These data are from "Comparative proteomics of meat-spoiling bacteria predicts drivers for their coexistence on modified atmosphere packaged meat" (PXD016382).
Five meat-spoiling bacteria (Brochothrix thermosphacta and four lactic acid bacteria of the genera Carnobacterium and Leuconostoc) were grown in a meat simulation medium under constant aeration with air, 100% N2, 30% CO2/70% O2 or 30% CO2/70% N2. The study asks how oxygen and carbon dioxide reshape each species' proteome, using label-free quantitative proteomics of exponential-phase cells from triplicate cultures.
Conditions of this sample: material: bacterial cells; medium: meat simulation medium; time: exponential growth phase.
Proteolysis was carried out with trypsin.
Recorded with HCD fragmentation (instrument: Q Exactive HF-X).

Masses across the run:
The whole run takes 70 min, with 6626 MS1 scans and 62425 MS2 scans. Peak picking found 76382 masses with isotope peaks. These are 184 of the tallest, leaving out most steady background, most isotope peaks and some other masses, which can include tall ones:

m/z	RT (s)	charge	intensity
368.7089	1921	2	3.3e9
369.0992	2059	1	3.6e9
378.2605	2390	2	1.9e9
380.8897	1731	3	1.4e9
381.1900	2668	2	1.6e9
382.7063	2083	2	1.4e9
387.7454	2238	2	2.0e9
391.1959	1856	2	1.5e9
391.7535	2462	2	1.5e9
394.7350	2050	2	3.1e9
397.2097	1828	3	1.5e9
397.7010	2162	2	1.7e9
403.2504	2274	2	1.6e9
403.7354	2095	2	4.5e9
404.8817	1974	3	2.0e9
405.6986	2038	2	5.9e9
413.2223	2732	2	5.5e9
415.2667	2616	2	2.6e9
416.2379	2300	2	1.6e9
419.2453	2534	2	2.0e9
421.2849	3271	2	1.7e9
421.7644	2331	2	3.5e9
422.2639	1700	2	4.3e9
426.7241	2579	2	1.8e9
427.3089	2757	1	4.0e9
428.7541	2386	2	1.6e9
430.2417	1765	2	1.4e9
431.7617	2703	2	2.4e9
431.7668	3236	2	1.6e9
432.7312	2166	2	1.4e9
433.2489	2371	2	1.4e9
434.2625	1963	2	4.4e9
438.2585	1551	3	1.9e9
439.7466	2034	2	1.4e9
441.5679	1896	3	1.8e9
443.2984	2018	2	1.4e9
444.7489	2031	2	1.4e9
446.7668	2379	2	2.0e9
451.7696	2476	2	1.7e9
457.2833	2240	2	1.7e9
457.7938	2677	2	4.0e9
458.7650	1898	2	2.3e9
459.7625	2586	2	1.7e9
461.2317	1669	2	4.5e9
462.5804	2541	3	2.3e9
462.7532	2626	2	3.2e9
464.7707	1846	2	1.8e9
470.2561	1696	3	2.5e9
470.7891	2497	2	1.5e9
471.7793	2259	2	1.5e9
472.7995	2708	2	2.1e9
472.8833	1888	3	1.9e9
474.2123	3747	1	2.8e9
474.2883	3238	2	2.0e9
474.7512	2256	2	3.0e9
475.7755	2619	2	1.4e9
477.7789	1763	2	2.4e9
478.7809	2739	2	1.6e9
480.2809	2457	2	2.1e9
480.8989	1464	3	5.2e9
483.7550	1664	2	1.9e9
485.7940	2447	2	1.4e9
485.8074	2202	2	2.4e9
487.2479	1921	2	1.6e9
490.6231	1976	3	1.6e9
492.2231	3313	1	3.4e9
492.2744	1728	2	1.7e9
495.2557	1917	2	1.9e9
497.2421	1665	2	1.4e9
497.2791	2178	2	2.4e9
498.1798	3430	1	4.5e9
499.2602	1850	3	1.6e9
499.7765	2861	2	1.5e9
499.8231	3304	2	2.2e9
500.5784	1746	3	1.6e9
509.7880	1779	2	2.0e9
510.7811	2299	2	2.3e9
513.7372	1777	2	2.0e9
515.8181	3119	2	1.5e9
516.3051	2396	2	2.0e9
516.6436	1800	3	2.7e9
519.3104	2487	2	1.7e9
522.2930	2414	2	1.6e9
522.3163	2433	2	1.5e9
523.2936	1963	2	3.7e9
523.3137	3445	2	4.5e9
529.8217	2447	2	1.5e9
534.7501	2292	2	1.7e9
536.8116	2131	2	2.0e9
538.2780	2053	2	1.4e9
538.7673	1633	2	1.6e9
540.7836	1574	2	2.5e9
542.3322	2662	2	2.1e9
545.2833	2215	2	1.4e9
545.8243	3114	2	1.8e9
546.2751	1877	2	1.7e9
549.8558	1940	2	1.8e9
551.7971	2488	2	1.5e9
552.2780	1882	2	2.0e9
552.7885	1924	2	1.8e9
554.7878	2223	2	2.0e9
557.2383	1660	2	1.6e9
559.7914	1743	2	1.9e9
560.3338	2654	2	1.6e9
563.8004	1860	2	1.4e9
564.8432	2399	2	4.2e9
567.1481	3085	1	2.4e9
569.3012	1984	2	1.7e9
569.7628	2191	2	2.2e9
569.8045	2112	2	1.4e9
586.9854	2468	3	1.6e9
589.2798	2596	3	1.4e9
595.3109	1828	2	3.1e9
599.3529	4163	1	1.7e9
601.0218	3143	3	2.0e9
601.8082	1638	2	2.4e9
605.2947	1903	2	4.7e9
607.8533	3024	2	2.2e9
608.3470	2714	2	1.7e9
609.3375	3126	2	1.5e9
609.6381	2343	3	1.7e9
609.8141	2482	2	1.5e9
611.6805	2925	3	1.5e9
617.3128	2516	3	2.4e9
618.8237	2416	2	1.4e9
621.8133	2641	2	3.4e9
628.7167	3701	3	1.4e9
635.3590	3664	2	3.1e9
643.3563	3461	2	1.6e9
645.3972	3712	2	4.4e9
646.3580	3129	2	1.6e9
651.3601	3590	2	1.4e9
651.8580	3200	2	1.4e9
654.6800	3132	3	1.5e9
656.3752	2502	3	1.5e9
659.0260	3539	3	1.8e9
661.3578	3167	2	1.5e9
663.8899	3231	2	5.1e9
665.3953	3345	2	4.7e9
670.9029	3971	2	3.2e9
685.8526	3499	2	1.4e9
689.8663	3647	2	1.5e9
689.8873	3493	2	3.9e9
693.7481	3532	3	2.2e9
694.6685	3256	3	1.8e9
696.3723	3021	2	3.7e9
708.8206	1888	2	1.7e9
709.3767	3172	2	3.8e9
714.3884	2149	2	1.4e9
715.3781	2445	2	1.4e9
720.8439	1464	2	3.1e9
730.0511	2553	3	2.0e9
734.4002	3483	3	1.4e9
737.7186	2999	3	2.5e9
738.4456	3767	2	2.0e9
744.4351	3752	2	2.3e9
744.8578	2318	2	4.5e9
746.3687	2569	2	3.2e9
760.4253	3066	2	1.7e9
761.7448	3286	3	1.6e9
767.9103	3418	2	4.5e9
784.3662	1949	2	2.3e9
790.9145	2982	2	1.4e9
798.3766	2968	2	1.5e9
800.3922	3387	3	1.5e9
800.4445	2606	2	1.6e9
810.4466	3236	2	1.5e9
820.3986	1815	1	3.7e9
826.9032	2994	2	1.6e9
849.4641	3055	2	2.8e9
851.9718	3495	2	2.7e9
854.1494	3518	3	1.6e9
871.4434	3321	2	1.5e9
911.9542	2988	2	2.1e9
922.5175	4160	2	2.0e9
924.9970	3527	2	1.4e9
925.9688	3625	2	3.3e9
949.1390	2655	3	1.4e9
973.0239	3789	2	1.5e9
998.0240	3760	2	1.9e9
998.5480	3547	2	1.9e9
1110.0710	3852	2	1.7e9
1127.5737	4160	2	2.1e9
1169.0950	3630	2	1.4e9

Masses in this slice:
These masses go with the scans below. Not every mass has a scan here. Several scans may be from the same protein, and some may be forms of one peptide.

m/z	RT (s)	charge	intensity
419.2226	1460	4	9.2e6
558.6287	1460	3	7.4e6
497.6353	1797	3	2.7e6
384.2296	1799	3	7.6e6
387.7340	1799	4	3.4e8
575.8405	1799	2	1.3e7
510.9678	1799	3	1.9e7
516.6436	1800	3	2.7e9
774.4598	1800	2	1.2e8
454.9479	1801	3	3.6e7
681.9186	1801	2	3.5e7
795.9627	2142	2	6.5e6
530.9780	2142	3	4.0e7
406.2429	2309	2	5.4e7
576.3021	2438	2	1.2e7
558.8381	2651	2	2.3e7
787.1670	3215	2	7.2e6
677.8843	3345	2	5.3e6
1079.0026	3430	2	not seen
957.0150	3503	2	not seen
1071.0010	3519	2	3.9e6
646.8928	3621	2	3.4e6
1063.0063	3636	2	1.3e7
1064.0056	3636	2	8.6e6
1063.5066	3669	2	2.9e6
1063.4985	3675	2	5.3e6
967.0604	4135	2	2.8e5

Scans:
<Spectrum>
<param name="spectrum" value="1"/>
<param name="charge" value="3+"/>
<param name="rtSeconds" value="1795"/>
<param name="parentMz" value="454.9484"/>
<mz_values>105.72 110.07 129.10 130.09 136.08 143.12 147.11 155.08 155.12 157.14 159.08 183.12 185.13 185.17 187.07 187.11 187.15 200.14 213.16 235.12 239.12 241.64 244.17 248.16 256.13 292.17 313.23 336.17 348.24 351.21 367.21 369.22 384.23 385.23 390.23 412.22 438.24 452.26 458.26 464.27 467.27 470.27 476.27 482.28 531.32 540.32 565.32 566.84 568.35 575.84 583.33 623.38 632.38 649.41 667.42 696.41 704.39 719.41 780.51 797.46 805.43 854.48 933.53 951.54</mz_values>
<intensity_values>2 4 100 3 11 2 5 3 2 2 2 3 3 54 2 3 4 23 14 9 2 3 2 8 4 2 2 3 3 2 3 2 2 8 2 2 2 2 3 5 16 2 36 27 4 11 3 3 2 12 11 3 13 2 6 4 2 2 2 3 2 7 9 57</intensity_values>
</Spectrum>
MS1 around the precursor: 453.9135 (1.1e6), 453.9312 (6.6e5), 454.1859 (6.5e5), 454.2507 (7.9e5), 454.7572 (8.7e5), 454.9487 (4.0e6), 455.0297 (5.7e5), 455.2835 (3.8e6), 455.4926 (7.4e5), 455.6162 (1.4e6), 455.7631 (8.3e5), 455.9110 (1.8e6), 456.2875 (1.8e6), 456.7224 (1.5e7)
Matched peaks: 147.11 y1 | 248.16 y2 | 385.23 y3 | 482.28 y4 | 241.64 y4^2+ | 583.33 y5 | 292.17 y5^2+ | 696.41 y6 | 797.46 y7 | 854.48 y8 | 951.54 y9 | 476.27 y9^2+ | 540.32 y10^2+ | 575.84 y11^2+ | 384.23 y11^3+ | 632.38 y12^2+ | 213.16 b2 | 667.42 b7 | 780.51 b8 | 129.10 y1-H2O | 130.09 y1-NH3 | 367.21 y3-H2O | 464.27 y4-H2O | 565.32 y5-H2O | 390.23 y7-H2O^2+ | 933.53 y9-H2O | 467.27 y9-H2O^2+ | 531.32 y10-H2O^2+ | 566.84 y11-H2O^2+ | 623.38 y12-H2O^2+ | 649.41 b7-H2O | 185.17 a2 | 155.08 int PG | 157.14 int LA-CO | 159.08 int GT | 185.13 int LA | 200.14 int AK | 235.12 int PH | 239.12 int HT | 256.13 int PGT | 313.23 int LAK | 336.17 int TPH | 369.22 int PGTI | 470.27 int PGTIT | 110.07 immonium H
Rank 1: VLAKPGTITPHTK (prob. 99%)
From: Elongation factor Tu (tuf, D1MX06)

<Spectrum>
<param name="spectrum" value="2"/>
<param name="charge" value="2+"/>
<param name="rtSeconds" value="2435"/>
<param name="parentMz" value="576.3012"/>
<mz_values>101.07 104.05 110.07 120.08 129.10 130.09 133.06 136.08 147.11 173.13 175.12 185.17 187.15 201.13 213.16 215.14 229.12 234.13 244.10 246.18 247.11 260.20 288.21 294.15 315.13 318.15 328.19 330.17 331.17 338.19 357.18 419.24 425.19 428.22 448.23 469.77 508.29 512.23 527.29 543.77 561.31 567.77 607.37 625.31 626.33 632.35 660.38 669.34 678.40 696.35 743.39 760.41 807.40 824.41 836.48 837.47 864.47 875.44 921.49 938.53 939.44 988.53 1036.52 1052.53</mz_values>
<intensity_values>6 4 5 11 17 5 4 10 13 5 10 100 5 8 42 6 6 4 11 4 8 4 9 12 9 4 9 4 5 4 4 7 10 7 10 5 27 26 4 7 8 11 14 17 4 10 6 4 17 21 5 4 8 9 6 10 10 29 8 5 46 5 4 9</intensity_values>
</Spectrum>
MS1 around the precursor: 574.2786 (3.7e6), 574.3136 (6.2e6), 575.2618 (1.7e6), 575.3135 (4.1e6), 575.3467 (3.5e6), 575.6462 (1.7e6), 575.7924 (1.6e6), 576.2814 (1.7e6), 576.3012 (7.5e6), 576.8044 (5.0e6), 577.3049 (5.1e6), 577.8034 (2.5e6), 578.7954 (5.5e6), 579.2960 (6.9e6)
Matched peaks: 147.11 y1 | 294.15 y2 | 425.19 y3 | 512.23 y4 | 625.31 y5 | 696.35 y6 | 824.41 y7 | 939.44 y8 | 1052.53 y9 | 213.16 b2 | 328.19 b3 | 527.29 b5 | 129.10 y1-H2O | 130.09 y1-NH3 | 448.23 y4-CH4SO | 561.31 y5-CH4SO | 632.35 y6-CH4SO | 760.41 y7-CH4SO | 875.44 y8-CH4SO | 988.53 y9-CH4SO | 185.17 a2 | 173.13 int LS-CO | 201.13 int LS | 229.12 int LD | 244.10 int DQ | 315.13 int DQA | 357.18 int LDQ | 428.22 int LDQA | 101.07 immonium Q | 104.05 immonium M
Rank 1: VLDQALSMM[+15.9949]K (prob. 90%); else VLDQALSM[+15.9949]MK (prob. 5%)
Same sequence; the site is what is uncertain.
From: PTS sugar transporter subunit IIB (RAK27_08310, A0AAW9K8Q3)

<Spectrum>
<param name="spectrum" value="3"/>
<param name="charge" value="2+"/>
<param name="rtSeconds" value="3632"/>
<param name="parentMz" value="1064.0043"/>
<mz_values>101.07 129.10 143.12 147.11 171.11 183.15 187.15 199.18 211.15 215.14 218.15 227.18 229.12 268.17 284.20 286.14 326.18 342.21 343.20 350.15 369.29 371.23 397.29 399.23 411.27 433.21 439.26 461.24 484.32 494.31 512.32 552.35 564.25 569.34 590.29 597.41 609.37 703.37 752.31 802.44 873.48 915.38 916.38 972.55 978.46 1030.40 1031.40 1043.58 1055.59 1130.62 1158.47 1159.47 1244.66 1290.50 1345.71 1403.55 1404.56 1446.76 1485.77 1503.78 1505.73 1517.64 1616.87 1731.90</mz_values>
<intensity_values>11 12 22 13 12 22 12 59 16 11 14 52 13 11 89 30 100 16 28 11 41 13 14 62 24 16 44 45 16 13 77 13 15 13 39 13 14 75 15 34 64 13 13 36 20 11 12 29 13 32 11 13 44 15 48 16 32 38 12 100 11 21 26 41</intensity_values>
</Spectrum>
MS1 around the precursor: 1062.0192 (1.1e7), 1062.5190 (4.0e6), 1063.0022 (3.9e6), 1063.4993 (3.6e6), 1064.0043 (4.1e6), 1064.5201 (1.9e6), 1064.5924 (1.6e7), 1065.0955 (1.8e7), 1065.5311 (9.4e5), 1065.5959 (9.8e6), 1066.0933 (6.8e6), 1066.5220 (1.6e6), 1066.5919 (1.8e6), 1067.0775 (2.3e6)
Matched peaks: 147.11 y1 | 433.21 y4 | 564.25 y5 | 752.31 y7 | 915.38 y8 | 1290.50 y11 | 171.11 b2 | 268.17 b3 | 609.37 b6 | 129.10 y1-H2O | 143.12 a2 | 916.38 y8 13C
Rank 1: GIPLDIINMQ[+0.9840]DYGMMNGDK picked at isotope +1 (prob. 70%); else GIPLDIIN[+0.9840]MQDYGMMNGDK picked at isotope +1 (prob. 15%)
From: PTS sugar transporter subunit IIB (RAK27_08310, A0AAW9K8Q3)

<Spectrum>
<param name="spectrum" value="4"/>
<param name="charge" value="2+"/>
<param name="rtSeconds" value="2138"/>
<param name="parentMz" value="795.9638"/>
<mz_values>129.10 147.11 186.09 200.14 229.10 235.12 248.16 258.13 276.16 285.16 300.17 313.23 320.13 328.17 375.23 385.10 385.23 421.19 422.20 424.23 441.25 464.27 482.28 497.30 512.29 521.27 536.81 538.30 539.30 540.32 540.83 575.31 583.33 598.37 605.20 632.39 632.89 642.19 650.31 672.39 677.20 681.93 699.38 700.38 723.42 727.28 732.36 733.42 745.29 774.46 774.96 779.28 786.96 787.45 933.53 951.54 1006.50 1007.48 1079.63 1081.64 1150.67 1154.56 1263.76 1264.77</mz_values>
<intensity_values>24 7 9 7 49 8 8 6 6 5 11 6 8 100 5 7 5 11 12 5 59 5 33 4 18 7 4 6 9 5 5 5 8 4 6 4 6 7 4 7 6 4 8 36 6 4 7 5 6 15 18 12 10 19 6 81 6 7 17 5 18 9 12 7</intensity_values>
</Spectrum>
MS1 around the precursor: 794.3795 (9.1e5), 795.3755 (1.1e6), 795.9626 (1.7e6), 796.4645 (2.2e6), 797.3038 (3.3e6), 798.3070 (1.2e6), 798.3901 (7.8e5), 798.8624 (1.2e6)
Against scan 1, this peptide measures about 228.09 Da heavier. The peaks in common include scan 1's y1, y2, y3, y4, y5, y9 and y10^2+. Moved by the same mass: that scan's b2 to 441.25 (b4 here).
Matched peaks: 147.11 y1 | 248.16 y2 | 385.23 y3 | 482.28 y4 | 583.33 y5 | 951.54 y9 | 1079.63 y10 | 540.32 y10^2+ | 1150.67 y11 | 1263.76 y12 | 229.10 b2 | 328.17 b3 | 441.25 b4 | 512.29 b5 | 672.39 b13^2+ | 129.10 y1-H2O | 464.27 y4-H2O | 933.53 y9-H2O | 300.17 a3 | 786.96 p-H2O^2+ | 787.45 p-NH3^2+ | 200.14 int AK | 235.12 int PH | 313.23 int LAK
Rank 1: [+43.0058]-GQVLAKPGTITPHTK (prob. 85%)
From: Elongation factor Tu (tuf, D1MX06)

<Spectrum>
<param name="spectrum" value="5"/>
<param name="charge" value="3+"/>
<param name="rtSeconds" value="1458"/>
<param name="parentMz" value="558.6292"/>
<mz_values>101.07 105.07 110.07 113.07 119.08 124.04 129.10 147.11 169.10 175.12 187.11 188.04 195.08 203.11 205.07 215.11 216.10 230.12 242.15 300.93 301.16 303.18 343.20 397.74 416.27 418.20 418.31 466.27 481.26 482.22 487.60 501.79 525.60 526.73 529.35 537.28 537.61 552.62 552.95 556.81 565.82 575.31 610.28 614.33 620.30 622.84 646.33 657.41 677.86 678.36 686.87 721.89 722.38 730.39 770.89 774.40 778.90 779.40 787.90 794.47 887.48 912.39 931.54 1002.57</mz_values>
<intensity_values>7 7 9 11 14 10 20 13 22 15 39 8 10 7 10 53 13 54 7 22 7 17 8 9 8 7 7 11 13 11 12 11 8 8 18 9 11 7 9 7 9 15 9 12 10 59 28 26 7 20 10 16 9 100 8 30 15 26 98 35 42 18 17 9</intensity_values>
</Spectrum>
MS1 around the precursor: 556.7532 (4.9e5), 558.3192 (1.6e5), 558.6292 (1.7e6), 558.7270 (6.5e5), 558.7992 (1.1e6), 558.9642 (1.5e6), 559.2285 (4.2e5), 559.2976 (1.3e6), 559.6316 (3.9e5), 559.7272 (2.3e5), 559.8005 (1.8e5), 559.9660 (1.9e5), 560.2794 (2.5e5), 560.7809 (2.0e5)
Matched peaks: 175.12 y1 | 303.18 y2 | 416.27 y3 | 529.35 y4 | 657.41 y5 | 794.47 y6 | 397.74 y6^2+ | 931.54 y7 | 466.27 y7^2+ | 1002.57 y8 | 501.79 y8^2+ | 565.82 y9^2+ | 622.84 y10^2+ | 686.87 y11^2+ | 730.39 y12^2+ | 787.90 y13^2+ | 525.60 y13^3+ | 215.11 b2 | 614.33 y10-NH3^2+ | 678.36 y11-NH3^2+ | 778.90 y13-H2O^2+ | 779.40 y13-NH3^2+ | 187.11 a2 | 552.62 p-H2O^3+ | 552.95 p-NH3^3+ | 216.10 int SQ | 242.15 int QL | 101.07 immonium Q | 110.07 immonium H
Rank 1: VDSQNQAHHQLIQR (prob. 99%)
From: GNAT family N-acetyltransferase (RAK27_07090, A0AAW9JY39)
Probably mixed in: TQLQASANQR, charge 2, m/z 558.80; its peaks: 230.12 b2 | 343.20 b3 | 646.33 y6 | 774.40 y7 | 887.48 y8

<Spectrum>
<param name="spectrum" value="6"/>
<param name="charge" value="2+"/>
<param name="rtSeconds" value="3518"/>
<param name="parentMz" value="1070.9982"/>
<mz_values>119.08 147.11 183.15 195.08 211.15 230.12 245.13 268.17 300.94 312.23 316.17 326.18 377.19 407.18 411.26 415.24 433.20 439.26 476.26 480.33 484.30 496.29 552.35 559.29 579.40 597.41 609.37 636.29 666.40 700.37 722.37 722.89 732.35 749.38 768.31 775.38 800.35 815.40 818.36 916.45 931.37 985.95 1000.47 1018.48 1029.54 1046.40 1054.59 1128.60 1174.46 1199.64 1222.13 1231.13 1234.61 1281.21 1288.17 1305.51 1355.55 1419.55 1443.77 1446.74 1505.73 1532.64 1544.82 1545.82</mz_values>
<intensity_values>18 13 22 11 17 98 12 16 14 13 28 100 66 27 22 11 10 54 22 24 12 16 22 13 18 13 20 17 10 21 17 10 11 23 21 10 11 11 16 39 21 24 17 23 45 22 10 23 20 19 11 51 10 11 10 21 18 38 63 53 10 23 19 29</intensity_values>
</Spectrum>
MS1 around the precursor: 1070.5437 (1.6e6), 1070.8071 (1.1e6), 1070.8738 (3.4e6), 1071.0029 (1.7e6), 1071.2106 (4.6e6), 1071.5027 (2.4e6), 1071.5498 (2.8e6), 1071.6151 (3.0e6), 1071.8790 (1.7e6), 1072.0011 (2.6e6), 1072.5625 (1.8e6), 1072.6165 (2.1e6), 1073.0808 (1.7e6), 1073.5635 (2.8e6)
Matched peaks: 147.11 y1 | 433.20 y4 | 768.31 y7 | 931.37 y8 | 1046.40 y9 | 1174.46 y10 | 1305.51 y11 | 1419.55 y12 | 1532.64 y13 | 985.95 y17^2+ | 268.17 b3 | 496.29 b5 | 609.37 b6 | 1355.55 y12-CH4SO
Rank 1: GIPLDIINMQDYGMM[+15.9949]NGDK (prob. 50%); else GIPLDIINMQDYGM[+15.9949]MNGDK (prob. 35%)
Same sequence; the site is what is uncertain.
From: PTS sugar transporter subunit IIB (RAK27_08310, A0AAW9K8Q3)
Probably mixed in: VVLVSVVPNIDTSVC[+57.0215]AIQTK, charge 2, m/z 1071.61; its peaks: 312.23 b3 | 597.41 b6 | 1446.74 y13 | 1545.82 y14

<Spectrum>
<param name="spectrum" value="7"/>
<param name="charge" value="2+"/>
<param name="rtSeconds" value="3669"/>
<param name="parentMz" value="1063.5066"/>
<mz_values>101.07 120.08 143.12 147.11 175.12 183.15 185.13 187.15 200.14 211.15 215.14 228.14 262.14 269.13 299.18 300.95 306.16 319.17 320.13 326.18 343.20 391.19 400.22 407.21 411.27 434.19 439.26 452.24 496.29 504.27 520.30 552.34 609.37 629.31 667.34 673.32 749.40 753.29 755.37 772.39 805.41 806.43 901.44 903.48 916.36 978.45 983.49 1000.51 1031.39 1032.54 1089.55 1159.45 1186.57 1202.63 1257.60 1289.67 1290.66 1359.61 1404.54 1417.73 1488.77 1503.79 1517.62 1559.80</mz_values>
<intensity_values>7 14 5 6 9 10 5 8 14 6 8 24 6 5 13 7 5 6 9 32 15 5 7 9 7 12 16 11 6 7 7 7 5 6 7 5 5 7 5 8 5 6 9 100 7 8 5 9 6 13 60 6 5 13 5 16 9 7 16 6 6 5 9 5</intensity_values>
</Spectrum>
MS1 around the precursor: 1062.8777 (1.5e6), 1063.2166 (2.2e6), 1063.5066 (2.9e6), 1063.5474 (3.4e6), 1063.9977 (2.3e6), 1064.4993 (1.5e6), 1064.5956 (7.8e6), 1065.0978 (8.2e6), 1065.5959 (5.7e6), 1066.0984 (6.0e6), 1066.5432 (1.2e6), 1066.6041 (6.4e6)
Matched peaks: 147.11 y1 | 262.14 y2 | 319.17 y3 | 434.19 y4 | 753.29 y7 | 916.36 y8 | 1031.39 y9 | 1159.45 y10 | 1404.54 y12 | 1517.62 y13 | 978.45 y17^2+ | 496.29 b5 | 609.37 b6 | 143.12 a2 | 101.07 immonium Q
Rank 1: GIPLDIINMQDYGMMN[+0.9840]GDK (prob. 90%)
From: PTS sugar transporter subunit IIB (RAK27_08310, A0AAW9K8Q3)

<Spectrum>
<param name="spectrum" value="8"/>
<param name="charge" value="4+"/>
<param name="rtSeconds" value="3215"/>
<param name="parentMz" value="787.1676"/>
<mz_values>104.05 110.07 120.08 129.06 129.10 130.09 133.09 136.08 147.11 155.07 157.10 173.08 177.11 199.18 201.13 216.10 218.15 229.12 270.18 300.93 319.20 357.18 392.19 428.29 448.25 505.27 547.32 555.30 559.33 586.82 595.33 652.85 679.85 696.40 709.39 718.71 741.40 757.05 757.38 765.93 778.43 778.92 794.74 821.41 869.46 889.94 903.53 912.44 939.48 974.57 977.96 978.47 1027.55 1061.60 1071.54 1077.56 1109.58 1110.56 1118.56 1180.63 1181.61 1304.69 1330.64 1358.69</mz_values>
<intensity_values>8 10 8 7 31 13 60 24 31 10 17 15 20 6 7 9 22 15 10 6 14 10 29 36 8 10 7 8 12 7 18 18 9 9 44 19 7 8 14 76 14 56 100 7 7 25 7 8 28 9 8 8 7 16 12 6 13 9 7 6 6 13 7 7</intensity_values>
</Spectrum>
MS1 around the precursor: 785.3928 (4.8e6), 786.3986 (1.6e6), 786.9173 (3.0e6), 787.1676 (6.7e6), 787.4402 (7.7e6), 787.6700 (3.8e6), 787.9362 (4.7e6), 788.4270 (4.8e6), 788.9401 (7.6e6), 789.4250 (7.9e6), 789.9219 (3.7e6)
Matched peaks: no assignments
Rank 1: no peptide assigned

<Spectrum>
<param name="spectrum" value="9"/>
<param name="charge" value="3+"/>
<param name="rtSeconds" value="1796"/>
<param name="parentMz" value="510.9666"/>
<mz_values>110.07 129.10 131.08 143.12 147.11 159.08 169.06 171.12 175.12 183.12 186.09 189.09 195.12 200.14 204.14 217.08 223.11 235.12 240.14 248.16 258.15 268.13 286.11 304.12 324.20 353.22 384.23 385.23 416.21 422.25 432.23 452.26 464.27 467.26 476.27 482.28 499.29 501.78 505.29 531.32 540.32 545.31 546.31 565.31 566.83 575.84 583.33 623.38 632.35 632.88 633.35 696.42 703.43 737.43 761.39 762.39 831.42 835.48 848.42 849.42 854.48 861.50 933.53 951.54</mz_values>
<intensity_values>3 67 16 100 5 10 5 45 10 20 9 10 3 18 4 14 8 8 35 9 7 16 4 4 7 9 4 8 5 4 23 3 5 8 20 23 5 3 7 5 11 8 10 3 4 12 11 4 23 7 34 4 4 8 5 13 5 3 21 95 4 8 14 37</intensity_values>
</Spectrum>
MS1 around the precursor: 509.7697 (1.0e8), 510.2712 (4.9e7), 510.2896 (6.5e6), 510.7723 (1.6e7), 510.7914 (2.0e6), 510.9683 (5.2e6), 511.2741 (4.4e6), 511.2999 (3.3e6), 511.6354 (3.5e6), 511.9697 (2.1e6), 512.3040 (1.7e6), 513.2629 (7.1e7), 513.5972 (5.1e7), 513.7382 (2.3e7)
Against scan 4, the neutral mass is about 60.04 Da lighter. The peaks in common include that scan's y1, y2, y3, y4, y5, y9 and y10^2+. Shifted by that mass: that scan's b2 to 169.06, b3 to 268.13, b5 to 452.26.
Matched peaks: 147.11 y1 | 248.16 y2 | 385.23 y3 | 482.28 y4 | 583.33 y5 | 696.42 y6 | 854.48 y8 | 951.54 y9 | 476.27 y9^2+ | 540.32 y10^2+ | 575.84 y11^2+ | 737.43 y14^2+ | 169.06 b2 | 268.13 b3 | 452.26 b5 | 835.48 b9 | 129.10 y1-H2O | 464.27 y4-H2O | 565.31 y5-H2O | 933.53 y9-H2O | 467.26 y9-H2O^2+ | 531.32 y10-H2O^2+ | 566.83 y11-H2O^2+ | 623.38 y12-H2O^2+ | 240.14 a3 | 505.29 p-NH3^3+ | 324.20 int Q[-17.0265]VL | 384.23 int KPGT | 110.07 immonium H
Rank 1: GQ[-17.0265]VLAKPGTITPHTK (prob. 60%)
From: Elongation factor Tu (tuf, D1MX06), if the peptide is right

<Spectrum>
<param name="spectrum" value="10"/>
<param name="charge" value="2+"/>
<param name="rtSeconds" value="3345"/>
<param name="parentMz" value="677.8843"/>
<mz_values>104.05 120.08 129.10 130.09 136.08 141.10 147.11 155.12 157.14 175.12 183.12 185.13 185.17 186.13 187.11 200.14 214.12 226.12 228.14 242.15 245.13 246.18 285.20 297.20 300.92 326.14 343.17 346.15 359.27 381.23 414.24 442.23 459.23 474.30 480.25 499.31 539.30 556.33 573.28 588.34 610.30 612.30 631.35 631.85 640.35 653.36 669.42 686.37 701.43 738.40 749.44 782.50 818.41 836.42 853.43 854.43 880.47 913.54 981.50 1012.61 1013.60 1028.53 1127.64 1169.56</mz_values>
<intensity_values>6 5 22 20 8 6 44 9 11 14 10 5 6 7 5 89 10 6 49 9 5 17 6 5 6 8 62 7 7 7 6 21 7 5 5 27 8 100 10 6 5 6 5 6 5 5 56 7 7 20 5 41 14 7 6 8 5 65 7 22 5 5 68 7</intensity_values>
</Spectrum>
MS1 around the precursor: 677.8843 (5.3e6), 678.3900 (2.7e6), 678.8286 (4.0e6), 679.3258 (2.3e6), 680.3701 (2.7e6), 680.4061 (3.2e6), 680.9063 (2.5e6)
Matched peaks: 175.12 y1 | 499.31 y4 | 556.33 y5 | 669.42 y6 | 782.50 y7 | 913.54 y8 | 1012.61 y9 | 1127.64 y10 | 228.14 b2 | 343.17 b3 | 442.23 b4 | 573.28 b5 | 686.37 b6 | 539.30 y5-NH3 | 326.14 b3-NH3 | 200.14 a2 | 226.12 int PQ | 245.13 int ML | 346.15 int DVM | 459.23 int IDVM | 104.05 immonium M
Rank 1: NIDVMLLGPQVR (prob. 90%)
From: PTS sugar transporter subunit IIB (RAK27_08310, A0AAW9K8Q3)
Probably mixed in: ALGMQDPFAFTR, charge 2, m/z 677.35; its peaks: 185.13 b2 | 242.15 b3 | 738.40 y6 | 853.43 y7 | 1169.56 y10

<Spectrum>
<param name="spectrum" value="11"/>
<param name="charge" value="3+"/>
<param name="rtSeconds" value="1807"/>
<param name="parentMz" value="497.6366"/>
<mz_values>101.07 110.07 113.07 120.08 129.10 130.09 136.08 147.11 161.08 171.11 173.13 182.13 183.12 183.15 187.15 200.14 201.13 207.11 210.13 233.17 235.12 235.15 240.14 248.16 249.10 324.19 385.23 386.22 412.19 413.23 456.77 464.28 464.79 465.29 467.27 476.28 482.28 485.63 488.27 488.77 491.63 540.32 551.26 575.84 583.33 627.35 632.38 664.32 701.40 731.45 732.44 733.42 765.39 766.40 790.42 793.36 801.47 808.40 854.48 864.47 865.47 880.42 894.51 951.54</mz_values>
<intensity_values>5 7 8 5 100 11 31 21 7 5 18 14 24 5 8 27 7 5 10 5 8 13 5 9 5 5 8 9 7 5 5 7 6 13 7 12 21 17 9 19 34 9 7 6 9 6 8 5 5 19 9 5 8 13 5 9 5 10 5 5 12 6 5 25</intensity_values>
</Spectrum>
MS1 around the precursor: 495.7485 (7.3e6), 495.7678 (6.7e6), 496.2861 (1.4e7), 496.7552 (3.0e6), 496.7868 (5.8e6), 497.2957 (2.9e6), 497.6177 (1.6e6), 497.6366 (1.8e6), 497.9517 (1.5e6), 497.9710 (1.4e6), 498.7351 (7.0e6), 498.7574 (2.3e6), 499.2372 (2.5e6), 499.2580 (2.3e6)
Relative to scan 1, the neutral mass is about 128.06 Da heavier. The peaks in common include that scan's y4, y5, y8, y9, y9^2+, y10^2+, y11^2+ and y12^2+.
Matched peaks: 147.11 y1 | 248.16 y2 | 385.23 y3 | 482.28 y4 | 583.33 y5 | 854.48 y8 | 951.54 y9 | 476.28 y9^2+ | 540.32 y10^2+ | 575.84 y11^2+ | 632.38 y12^2+ | 129.10 y1-H2O | 130.09 y1-NH3 | 467.27 y9-H2O^2+ | 210.13 b2-H2O | 324.19 b3-NH3 | 101.07 a1 | 200.14 a2 | 491.63 p-H2O^3+ | 110.07 immonium H
Rank 1: QVLAKPGTITPHTK (prob. 99%)
From: Elongation factor Tu (tuf, D1MX06)

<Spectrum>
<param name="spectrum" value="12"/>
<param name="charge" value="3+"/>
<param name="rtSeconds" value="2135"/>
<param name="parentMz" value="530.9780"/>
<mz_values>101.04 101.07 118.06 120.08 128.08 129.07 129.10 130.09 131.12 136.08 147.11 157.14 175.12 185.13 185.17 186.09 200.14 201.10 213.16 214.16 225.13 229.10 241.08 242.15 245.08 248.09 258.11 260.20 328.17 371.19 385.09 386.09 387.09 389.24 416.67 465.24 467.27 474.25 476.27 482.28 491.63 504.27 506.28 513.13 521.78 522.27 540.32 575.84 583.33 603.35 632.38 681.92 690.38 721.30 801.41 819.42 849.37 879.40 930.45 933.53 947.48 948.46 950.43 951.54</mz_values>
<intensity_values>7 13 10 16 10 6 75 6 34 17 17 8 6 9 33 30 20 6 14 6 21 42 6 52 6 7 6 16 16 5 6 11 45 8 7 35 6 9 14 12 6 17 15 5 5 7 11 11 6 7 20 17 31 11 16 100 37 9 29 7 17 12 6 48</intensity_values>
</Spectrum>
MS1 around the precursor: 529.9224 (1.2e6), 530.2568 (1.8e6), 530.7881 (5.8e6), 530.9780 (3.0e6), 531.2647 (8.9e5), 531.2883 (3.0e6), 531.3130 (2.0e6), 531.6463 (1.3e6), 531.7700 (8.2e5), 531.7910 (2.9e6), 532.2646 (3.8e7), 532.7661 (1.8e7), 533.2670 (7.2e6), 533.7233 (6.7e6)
Same neutral mass as scan 4, at another charge and at about the same time. The peaks in common include that scan's b2, b3, y1, y4, y5, y9 and y10^2+.
Matched peaks: 147.11 y1 | 482.28 y4 | 583.33 y5 | 951.54 y9 | 476.27 y9^2+ | 540.32 y10^2+ | 575.84 y11^2+ | 632.38 y12^2+ | 681.92 y13^2+ | 101.04 b1 | 229.10 b2 | 328.17 b3 | 129.10 y1-H2O | 130.09 y1-NH3 | 933.53 y9-H2O | 467.27 y9-H2O^2+ | 201.10 a2 | 101.07 immonium Q
Rank 1: [+43.0058]-GQVLAKPGTITPHTK (prob. 80%)
From: Elongation factor Tu (tuf, D1MX06), if the peptide is right

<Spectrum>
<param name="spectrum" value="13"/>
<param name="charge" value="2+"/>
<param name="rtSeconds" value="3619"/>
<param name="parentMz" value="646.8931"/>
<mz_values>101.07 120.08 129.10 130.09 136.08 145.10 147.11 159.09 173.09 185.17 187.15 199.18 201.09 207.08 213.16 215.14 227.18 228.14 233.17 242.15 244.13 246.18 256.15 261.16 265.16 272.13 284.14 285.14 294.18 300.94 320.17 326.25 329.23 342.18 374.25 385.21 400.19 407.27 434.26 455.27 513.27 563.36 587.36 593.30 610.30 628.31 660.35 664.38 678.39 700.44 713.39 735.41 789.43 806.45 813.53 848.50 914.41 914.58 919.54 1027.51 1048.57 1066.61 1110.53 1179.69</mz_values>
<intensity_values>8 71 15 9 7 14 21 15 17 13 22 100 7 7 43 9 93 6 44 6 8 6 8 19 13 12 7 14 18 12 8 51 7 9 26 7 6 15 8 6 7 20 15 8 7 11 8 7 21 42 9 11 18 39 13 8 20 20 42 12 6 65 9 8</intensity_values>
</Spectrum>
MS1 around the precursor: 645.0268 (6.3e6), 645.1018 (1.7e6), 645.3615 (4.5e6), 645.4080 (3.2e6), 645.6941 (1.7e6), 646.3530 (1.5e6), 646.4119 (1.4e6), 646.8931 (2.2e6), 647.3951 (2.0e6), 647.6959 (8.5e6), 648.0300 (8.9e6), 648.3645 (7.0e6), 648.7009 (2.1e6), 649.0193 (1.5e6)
Matched peaks: 147.11 y1 | 294.18 y2 | 407.27 y3 | 563.36 y5 | 678.39 y6 | 806.45 y7 | 919.54 y8 | 1066.61 y9 | 1179.69 y10 | 227.18 b2 | 374.25 b3 | 129.10 y1-H2O | 130.09 y1-NH3 | 789.43 y7-NH3 | 713.39 b6-NH3 | 199.18 a2 | 185.17 int VI-CO | 213.16 int VI | 233.17 int LF-CO | 242.15 int IQ | 261.16 int LF | 272.13 int DGV | 385.21 int DGVI | 400.19 int QDGV | 101.07 immonium Q | 120.08 immonium F
Rank 1: ILFIQDGVIFK (prob. 99%)
From: ABC transporter ATP-binding protein (RAK27_16510, A0AAW9K8X4)

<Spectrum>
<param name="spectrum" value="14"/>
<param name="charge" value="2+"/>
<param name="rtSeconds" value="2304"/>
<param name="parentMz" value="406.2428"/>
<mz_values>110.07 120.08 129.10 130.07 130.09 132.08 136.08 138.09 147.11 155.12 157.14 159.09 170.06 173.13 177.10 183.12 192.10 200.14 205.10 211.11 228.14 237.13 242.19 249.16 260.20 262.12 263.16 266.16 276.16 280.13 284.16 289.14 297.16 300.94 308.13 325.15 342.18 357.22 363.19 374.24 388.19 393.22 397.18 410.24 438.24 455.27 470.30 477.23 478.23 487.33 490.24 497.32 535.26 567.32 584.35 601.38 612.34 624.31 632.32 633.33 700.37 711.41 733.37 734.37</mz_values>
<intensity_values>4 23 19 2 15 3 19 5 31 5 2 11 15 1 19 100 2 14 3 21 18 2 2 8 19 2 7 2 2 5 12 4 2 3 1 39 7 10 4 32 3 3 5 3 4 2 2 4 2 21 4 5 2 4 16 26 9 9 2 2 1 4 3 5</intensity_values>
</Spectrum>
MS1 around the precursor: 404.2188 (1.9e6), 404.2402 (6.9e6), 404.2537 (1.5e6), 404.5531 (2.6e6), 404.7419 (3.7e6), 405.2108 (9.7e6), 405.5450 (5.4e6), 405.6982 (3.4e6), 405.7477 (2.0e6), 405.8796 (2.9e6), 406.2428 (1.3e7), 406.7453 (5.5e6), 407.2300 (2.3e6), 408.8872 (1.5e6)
Matched peaks: no assignments
Rank 1: unassigned

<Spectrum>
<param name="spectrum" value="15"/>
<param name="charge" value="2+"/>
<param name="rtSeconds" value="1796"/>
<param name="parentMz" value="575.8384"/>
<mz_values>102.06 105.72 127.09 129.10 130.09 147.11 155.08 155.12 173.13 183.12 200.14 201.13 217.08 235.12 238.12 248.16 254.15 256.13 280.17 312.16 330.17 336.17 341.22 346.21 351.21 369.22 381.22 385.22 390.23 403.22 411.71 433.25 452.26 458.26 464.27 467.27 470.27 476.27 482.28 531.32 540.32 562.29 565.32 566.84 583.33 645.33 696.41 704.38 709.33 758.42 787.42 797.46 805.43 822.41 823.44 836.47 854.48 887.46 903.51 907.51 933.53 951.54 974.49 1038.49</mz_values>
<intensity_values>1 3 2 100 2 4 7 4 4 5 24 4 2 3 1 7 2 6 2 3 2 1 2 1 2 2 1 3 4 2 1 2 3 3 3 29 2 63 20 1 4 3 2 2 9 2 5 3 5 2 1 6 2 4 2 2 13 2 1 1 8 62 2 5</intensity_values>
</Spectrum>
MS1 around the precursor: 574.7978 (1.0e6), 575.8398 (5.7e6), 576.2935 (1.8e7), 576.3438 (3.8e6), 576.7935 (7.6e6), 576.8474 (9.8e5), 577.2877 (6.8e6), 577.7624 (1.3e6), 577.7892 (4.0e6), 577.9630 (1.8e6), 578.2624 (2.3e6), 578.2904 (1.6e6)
Relative to scan 1, the neutral mass is about 212.16 Da lighter. Recurring here: scan 1's y4, y5, y6, y7, y8, y9, y9^2+ and y10^2+.
Matched peaks: 147.11 y1 | 248.16 y2 | 385.22 y3 | 482.28 y4 | 583.33 y5 | 696.41 y6 | 797.46 y7 | 854.48 y8 | 951.54 y9 | 476.27 y9^2+ | 540.32 y10^2+ | 200.14 b2 | 903.51 b9 | 452.26 b9^2+ | 129.10 y1-H2O | 130.09 y1-NH3 | 464.27 y4-H2O | 565.32 y5-H2O | 390.23 y7-H2O^2+ | 836.47 y8-H2O | 933.53 y9-H2O | 467.27 y9-H2O^2+ | 531.32 y10-H2O^2+ | 183.12 b2-NH3 | 280.17 b3-NH3 | 566.84 p-H2O^2+ | 127.09 int PG-CO | 155.08 int PG | 235.12 int PH | 238.12 int PGT-H2O | 256.13 int PGT | 336.17 int TPH | 369.22 int PGTI | 470.27 int PGTIT
Rank 1: AKPGTITPHTK (prob. 99%)
From: Elongation factor Tu (tuf, D1MX06)

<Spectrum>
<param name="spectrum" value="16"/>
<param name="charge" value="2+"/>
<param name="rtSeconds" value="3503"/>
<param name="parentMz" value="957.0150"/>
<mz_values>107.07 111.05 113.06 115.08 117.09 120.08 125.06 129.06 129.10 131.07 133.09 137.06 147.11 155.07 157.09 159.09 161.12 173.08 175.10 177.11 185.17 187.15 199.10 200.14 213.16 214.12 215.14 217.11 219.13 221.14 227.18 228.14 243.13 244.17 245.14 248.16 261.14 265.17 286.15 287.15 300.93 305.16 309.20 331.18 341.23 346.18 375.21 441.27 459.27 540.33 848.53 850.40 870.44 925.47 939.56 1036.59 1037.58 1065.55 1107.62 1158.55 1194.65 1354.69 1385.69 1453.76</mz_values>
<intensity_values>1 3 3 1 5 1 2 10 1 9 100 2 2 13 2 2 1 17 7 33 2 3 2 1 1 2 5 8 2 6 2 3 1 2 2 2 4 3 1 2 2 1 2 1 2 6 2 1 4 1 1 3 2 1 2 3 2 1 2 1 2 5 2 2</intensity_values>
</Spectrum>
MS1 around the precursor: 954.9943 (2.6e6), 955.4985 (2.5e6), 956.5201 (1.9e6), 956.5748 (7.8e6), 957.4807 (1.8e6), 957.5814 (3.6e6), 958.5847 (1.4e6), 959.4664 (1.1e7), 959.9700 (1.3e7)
Matched peaks: 147.11 y1 | 248.16 y2 | 1036.59 y10 | 1107.62 y11 | 1194.65 y12 | 1354.69 y13 | 1453.76 y14 | 215.14 b2 | 346.18 b3 | 459.27 b4 | 129.10 y1-H2O | 540.33 b5-H2O | 187.15 a2
Rank 1: TIMLVC[+57.0215]SAGMSTSLLVTK picked at isotope +1 (prob. 90%)
From: PTS sugar transporter subunit IIB (RAK27_08310, A0AAW9K8Q3)

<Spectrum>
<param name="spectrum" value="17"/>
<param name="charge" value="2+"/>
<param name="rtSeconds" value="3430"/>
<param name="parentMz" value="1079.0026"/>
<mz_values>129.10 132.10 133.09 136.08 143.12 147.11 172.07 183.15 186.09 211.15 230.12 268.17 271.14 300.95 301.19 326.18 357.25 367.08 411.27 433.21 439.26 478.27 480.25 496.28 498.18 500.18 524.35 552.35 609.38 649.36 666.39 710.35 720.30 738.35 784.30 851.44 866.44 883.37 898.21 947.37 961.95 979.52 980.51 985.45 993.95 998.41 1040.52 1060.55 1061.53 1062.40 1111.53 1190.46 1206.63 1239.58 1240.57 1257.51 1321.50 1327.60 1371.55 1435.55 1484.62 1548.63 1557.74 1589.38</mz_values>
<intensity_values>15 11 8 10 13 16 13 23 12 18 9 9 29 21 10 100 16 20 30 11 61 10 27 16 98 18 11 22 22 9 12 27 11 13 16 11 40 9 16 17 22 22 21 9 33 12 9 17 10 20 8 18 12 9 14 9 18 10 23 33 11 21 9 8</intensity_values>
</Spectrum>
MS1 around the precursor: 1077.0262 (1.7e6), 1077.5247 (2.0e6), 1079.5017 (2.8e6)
Compared with scan 7, this peptide measures about 30.99 Da heavier. Shared peaks include scan 7's b5 and y1. Moved by the same mass: that scan's y7 to 784.30, y8 to 947.37, y9 to 1062.40, y10 to 1190.46, y12 to 1435.55.
Matched peaks: 147.11 y1 | 433.21 y4 | 784.30 y7 | 947.37 y8 | 1062.40 y9 | 1190.46 y10 | 1321.50 y11 | 1435.55 y12 | 1548.63 y13 | 993.95 y17^2+ | 268.17 b3 | 496.28 b5 | 129.10 y1-H2O | 883.37 y8-CH4SO | 1257.51 y11-CH4SO | 1371.55 y12-CH4SO | 961.95 y17-CH4SO^2+ | 985.45 y17-NH3^2+ | 478.27 b5-H2O | 143.12 a2 | 326.18 int PLD | 439.26 int IPLD | 552.35 int PLDII | 666.39 int PLDIIN | 136.08 immonium Y
Rank 1: GIPLDIINMQDYGM[+15.9949]M[+15.9949]NGDK (prob. 99%)
From: PTS sugar transporter subunit IIB (RAK27_08310, A0AAW9K8Q3)

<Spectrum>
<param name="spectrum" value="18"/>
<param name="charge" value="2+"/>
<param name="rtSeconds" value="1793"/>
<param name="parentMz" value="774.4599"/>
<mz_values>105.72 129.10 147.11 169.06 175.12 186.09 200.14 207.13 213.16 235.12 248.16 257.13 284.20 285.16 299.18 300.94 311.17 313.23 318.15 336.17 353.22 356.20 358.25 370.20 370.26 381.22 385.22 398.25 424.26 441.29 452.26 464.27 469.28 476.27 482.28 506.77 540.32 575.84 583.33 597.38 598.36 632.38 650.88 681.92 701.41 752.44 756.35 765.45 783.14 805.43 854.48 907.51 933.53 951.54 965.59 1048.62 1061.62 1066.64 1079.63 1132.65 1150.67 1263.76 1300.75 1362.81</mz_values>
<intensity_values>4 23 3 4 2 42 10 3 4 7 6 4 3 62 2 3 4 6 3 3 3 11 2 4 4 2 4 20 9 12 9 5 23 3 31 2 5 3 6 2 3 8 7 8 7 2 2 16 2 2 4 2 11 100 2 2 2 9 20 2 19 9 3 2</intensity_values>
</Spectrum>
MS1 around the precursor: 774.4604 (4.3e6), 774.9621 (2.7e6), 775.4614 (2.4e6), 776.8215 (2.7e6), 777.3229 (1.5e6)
Compared with scan 4, the neutral mass is about 43.01 Da lighter. Shared peaks include that scan's y3, y4, y5, y9, y10, y10^2+, y11 and y12. Moved by the same mass, divided by the ion's charge: scan 4's b2 to 186.09, b3 to 285.16, b4 to 398.25, b5 to 469.28, b13^2+ to 650.88.
Matched peaks: 147.11 y1 | 248.16 y2 | 385.22 y3 | 482.28 y4 | 583.33 y5 | 854.48 y8 | 951.54 y9 | 476.27 y9^2+ | 1079.63 y10 | 540.32 y10^2+ | 1150.67 y11 | 575.84 y11^2+ | 1263.76 y12 | 632.38 y12^2+ | 681.92 y13^2+ | 186.09 b2 | 285.16 b3 | 398.25 b4 | 469.28 b5 | 597.38 b6 | 965.59 b10 | 1066.64 b11 | 1300.75 b13 | 650.88 b13^2+ | 701.41 b14^2+ | 129.10 y1-H2O | 464.27 y4-H2O | 933.53 y9-H2O | 1061.62 y10-H2O | 169.06 b2-NH3 | 381.22 b4-NH3 | 452.26 b5-NH3 | 1048.62 b11-H2O | 441.29 a5 | 765.45 p-H2O^2+ | 200.14 int AK | 207.13 int PH-CO | 213.16 int VL | 235.12 int PH | 284.20 int VLA | 313.23 int LAK | 336.17 int TPH
Rank 1: GQVLAKPGTITPHTK (prob. 99%)
From: Elongation factor Tu (tuf, D1MX06)

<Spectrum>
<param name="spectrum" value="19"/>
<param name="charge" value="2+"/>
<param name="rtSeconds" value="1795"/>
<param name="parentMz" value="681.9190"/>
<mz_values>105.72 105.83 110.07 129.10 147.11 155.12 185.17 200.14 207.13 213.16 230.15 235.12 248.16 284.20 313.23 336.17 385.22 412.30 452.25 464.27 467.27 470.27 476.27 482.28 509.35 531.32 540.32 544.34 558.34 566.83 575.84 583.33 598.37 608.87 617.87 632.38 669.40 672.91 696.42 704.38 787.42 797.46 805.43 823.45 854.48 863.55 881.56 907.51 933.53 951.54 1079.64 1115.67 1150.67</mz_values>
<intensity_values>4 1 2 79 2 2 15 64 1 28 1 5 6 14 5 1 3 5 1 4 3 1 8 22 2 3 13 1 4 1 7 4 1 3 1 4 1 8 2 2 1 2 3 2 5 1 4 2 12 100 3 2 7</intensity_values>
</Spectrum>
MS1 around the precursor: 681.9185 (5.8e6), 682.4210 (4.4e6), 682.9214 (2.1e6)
The same neutral mass as scan 1, at another charge and at about the same time. The peaks in common include that scan's y6, y7, y8, y9, y9^2+, y10^2+, y11^2+ and y12^2+.
Matched peaks: 147.11 y1 | 248.16 y2 | 385.22 y3 | 482.28 y4 | 583.33 y5 | 696.42 y6 | 797.46 y7 | 854.48 y8 | 951.54 y9 | 476.27 y9^2+ | 1079.64 y10 | 540.32 y10^2+ | 1150.67 y11 | 575.84 y11^2+ | 632.38 y12^2+ | 213.16 b2 | 284.20 b3 | 412.30 b4 | 509.35 b5 | 881.56 b9 | 1115.67 b11 | 558.34 b11^2+ | 608.87 b12^2+ | 129.10 y1-H2O | 230.15 y2-H2O | 464.27 y4-H2O | 933.53 y9-H2O | 467.27 y9-H2O^2+ | 531.32 y10-H2O^2+ | 566.83 y11-H2O^2+ | 863.55 b9-H2O | 185.17 a2 | 672.91 p-H2O^2+ | 200.14 int AK | 207.13 int PH-CO | 235.12 int PH | 313.23 int LAK | 336.17 int TPH | 470.27 int PGTIT | 110.07 immonium H
Rank 1: VLAKPGTITPHTK (prob. 99%)
From: Elongation factor Tu (tuf, D1MX06)

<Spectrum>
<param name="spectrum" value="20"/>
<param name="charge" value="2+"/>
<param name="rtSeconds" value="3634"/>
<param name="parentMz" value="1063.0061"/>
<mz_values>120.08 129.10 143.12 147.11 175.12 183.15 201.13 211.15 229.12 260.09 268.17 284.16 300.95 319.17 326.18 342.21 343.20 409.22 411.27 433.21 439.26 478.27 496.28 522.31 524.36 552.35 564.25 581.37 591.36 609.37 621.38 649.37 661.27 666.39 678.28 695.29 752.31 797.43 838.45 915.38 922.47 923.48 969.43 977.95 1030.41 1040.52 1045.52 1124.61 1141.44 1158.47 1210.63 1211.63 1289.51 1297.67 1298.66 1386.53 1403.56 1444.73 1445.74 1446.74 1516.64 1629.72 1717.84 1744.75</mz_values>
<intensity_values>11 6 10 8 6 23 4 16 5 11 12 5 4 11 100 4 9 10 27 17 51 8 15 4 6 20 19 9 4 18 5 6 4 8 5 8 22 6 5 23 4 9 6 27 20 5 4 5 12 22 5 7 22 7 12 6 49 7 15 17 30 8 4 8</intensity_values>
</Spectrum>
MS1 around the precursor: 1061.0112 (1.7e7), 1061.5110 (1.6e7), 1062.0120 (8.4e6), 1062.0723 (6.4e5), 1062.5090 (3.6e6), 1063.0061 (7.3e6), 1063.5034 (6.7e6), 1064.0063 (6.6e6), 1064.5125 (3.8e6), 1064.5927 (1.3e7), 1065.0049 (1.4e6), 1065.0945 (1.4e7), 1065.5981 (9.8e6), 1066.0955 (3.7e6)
Compared with scan 7, the neutral mass is about 1.00 Da lighter. Recurring here: that scan's b5, b6, y1 and y3. Shifted by that mass, divided by the ion's charge: scan 7's y9 to 1030.41, y10 to 1158.47, y12 to 1403.56, y13 to 1516.64, y17^2+ to 977.95.
Matched peaks: 147.11 y1 | 319.17 y3 | 433.21 y4 | 564.25 y5 | 695.29 y6 | 752.31 y7 | 915.38 y8 | 1030.41 y9 | 1158.47 y10 | 1289.51 y11 | 1403.56 y12 | 1516.64 y13 | 1629.72 y14 | 1744.75 y15 | 977.95 y17^2+ | 268.17 b3 | 496.28 b5 | 609.37 b6 | 1210.63 b11 | 129.10 y1-H2O | 1141.44 y10-NH3 | 1386.53 y12-NH3 | 969.43 y17-NH3^2+ | 478.27 b5-H2O | 591.36 b6-H2O | 143.12 a2 | 581.37 a6 | 183.15 int IP-CO | 201.13 int LD-CO | 211.15 int IP | 229.12 int LD | 326.18 int PLD | 342.21 int LDI | 439.26 int IPLD | 552.35 int PLDII | 666.39 int PLDIIN | 1211.63 b11 13C
Rank 1: GIPLDIINMQDYGMMNGDK (prob. 99%)
From: PTS sugar transporter subunit IIB (RAK27_08310, A0AAW9K8Q3)

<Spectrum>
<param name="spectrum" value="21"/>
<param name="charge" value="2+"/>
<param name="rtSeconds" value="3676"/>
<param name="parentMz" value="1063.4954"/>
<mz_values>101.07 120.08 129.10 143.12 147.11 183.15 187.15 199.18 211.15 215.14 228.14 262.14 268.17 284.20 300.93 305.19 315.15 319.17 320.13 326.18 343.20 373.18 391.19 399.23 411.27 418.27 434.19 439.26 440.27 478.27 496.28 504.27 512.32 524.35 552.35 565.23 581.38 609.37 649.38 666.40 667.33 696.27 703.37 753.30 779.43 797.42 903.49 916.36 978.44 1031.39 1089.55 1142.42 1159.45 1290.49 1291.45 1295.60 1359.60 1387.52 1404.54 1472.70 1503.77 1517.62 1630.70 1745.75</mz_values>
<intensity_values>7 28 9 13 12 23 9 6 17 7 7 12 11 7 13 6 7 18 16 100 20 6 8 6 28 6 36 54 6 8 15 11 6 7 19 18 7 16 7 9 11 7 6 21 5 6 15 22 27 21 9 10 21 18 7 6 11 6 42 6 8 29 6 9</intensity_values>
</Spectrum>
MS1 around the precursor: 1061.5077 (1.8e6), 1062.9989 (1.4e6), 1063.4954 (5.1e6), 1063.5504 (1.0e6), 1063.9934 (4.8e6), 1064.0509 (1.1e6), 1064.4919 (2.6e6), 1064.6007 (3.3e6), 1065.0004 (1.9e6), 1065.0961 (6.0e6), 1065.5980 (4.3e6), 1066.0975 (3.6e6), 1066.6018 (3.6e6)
Same precursor as scan 7 and at about the same time. Shared peaks include scan 7's y4, y7, y8, y9, y10, y12, y13 and y17^2+.
Matched peaks: 147.11 y1 | 262.14 y2 | 319.17 y3 | 434.19 y4 | 565.23 y5 | 696.27 y6 | 753.30 y7 | 916.36 y8 | 1031.39 y9 | 1159.45 y10 | 1290.49 y11 | 1404.54 y12 | 1517.62 y13 | 1630.70 y14 | 1745.75 y15 | 978.44 y17^2+ | 268.17 b3 | 496.28 b5 | 609.37 b6 | 129.10 y1-H2O | 1142.42 y10-NH3 | 1387.52 y12-NH3 | 478.27 b5-H2O | 143.12 a2 | 581.38 a6 | 183.15 int IP-CO | 211.15 int IP | 228.14 int IN | 326.18 int PLD | 439.26 int IPLD | 552.35 int PLDII | 101.07 immonium Q
Rank 1: GIPLDIINMQDYGMMN[+0.9840]GDK (prob. 99%)
From: PTS sugar transporter subunit IIB (RAK27_08310, A0AAW9K8Q3)

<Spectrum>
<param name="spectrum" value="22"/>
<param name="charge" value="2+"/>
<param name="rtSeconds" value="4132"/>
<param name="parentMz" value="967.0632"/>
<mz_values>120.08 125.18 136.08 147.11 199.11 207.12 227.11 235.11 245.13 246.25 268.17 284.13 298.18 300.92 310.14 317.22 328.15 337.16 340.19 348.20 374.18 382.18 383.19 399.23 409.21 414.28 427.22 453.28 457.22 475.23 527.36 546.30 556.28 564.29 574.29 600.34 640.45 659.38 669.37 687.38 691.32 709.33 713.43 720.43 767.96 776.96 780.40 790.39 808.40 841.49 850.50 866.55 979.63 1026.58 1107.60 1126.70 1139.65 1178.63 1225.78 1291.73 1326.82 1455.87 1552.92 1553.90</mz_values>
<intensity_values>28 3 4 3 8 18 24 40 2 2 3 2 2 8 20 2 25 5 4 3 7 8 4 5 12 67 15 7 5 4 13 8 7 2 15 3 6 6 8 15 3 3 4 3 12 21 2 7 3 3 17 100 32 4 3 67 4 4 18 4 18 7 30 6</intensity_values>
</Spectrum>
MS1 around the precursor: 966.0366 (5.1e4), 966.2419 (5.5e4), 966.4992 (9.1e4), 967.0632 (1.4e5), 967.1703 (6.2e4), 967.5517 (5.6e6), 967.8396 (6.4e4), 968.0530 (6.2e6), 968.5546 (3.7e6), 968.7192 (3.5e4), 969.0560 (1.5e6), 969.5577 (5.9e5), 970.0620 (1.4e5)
Matched peaks: 147.11 y1 | 1107.60 y11 | 1178.63 y12 | 1291.73 y13 | 659.38 y7-H2O | 687.38 y14-NH3^2+ | 298.18 b3-H2O
Rank 1: TTLLNVLATLDTATSGTIK (prob. 45%)
From: ABC transporter ATP-binding protein (RAK27_16510, A0AAW9K8X4), if the peptide is right

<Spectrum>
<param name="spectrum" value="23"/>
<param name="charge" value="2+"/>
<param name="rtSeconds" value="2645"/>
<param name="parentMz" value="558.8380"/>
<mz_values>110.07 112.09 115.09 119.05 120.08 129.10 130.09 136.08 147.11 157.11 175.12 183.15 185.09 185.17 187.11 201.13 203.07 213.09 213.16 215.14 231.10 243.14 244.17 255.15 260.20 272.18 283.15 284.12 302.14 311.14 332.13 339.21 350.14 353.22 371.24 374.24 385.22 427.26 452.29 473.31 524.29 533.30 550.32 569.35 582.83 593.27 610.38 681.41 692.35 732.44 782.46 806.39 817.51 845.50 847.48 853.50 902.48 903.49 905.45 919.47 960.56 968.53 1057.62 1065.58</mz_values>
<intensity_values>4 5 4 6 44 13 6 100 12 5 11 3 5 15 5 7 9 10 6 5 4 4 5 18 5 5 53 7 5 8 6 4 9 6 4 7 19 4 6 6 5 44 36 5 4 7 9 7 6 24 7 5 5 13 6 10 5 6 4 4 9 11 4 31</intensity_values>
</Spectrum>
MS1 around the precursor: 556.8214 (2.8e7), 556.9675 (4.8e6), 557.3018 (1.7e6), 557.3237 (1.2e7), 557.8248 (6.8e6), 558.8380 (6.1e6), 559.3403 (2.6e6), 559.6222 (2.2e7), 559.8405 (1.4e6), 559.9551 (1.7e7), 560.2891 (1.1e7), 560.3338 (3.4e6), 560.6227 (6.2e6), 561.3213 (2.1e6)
Matched peaks: no assignments
Rank 1: no reliable match

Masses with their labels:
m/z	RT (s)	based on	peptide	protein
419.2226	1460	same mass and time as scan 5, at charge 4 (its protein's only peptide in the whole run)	VDSQNQAHHQLIQR	GNAT family N-acetyltransferase (A0AAW9JY39) (rests on one peptide)
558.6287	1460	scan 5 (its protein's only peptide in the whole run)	VDSQNQAHHQLIQR	GNAT family N-acetyltransferase (A0AAW9JY39) (rests on one peptide)
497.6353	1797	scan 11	QVLAKPGTITPHTK	tuf
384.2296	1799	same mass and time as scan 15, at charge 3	AKPGTITPHTK	tuf
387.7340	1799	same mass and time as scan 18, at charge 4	GQVLAKPGTITPHTK	tuf
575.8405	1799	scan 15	AKPGTITPHTK	tuf
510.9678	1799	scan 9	GQ[-17.0265]VLAKPGTITPHTK (uncertain)	tuf, if the peptide is right
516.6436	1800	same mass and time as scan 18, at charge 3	GQVLAKPGTITPHTK	tuf
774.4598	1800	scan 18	GQVLAKPGTITPHTK	tuf
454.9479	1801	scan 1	VLAKPGTITPHTK	tuf
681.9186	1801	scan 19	VLAKPGTITPHTK	tuf
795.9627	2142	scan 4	[+43.0058]-GQVLAKPGTITPHTK	tuf
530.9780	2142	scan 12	[+43.0058]-GQVLAKPGTITPHTK (uncertain)	tuf, if the peptide is right
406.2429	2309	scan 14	not assigned	-
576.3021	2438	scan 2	VLDQALSMM[+15.9949]K (site uncertain)	PTS sugar transporter subunit IIB (A0AAW9K8Q3)
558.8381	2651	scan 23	not assigned	-
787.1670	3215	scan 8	not assigned	-
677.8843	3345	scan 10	NIDVMLLGPQVR	PTS sugar transporter subunit IIB (A0AAW9K8Q3)
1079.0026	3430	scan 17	GIPLDIINMQDYGM[+15.9949]M[+15.9949]NGDK	PTS sugar transporter subunit IIB (A0AAW9K8Q3)
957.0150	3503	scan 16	TIMLVC[+57.0215]SAGMSTSLLVTK picked at isotope +1	PTS sugar transporter subunit IIB (A0AAW9K8Q3)
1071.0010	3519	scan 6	GIPLDIINMQDYGMM[+15.9949]NGDK (site uncertain)	PTS sugar transporter subunit IIB (A0AAW9K8Q3)
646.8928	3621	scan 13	ILFIQDGVIFK	ABC transporter ATP-binding protein (A0AAW9K8X4)
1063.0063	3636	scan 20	GIPLDIINMQDYGMMNGDK	PTS sugar transporter subunit IIB (A0AAW9K8Q3)
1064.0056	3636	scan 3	GIPLDIINMQ[+0.9840]DYGMMNGDK picked at isotope +1 (uncertain)	PTS sugar transporter subunit IIB (A0AAW9K8Q3)
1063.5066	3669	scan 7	GIPLDIINMQDYGMMN[+0.9840]GDK	PTS sugar transporter subunit IIB (A0AAW9K8Q3)
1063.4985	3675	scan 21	GIPLDIINMQDYGMMN[+0.9840]GDK	PTS sugar transporter subunit IIB (A0AAW9K8Q3)
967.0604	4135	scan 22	TTLLNVLATLDTATSGTIK (only a guess)	ABC transporter ATP-binding protein (A0AAW9K8X4), if the peptide is right

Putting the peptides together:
- Scans 1, 4, 11, 15, 18 and 19: 4 peptides of Elongation factor Tu (tuf, D1MX06). These scans cover residues 179-193 of its 258 residues. Scans 9 and 12 may belong here too.
- Scans 2, 3, 6, 7, 10, 16, 17, 20 and 21: 4 peptides of PTS sugar transporter subunit IIB (RAK27_08310, A0AAW9K8Q3). These scans cover residues 5-22, 52-63 and 77-105 of its 105 residues.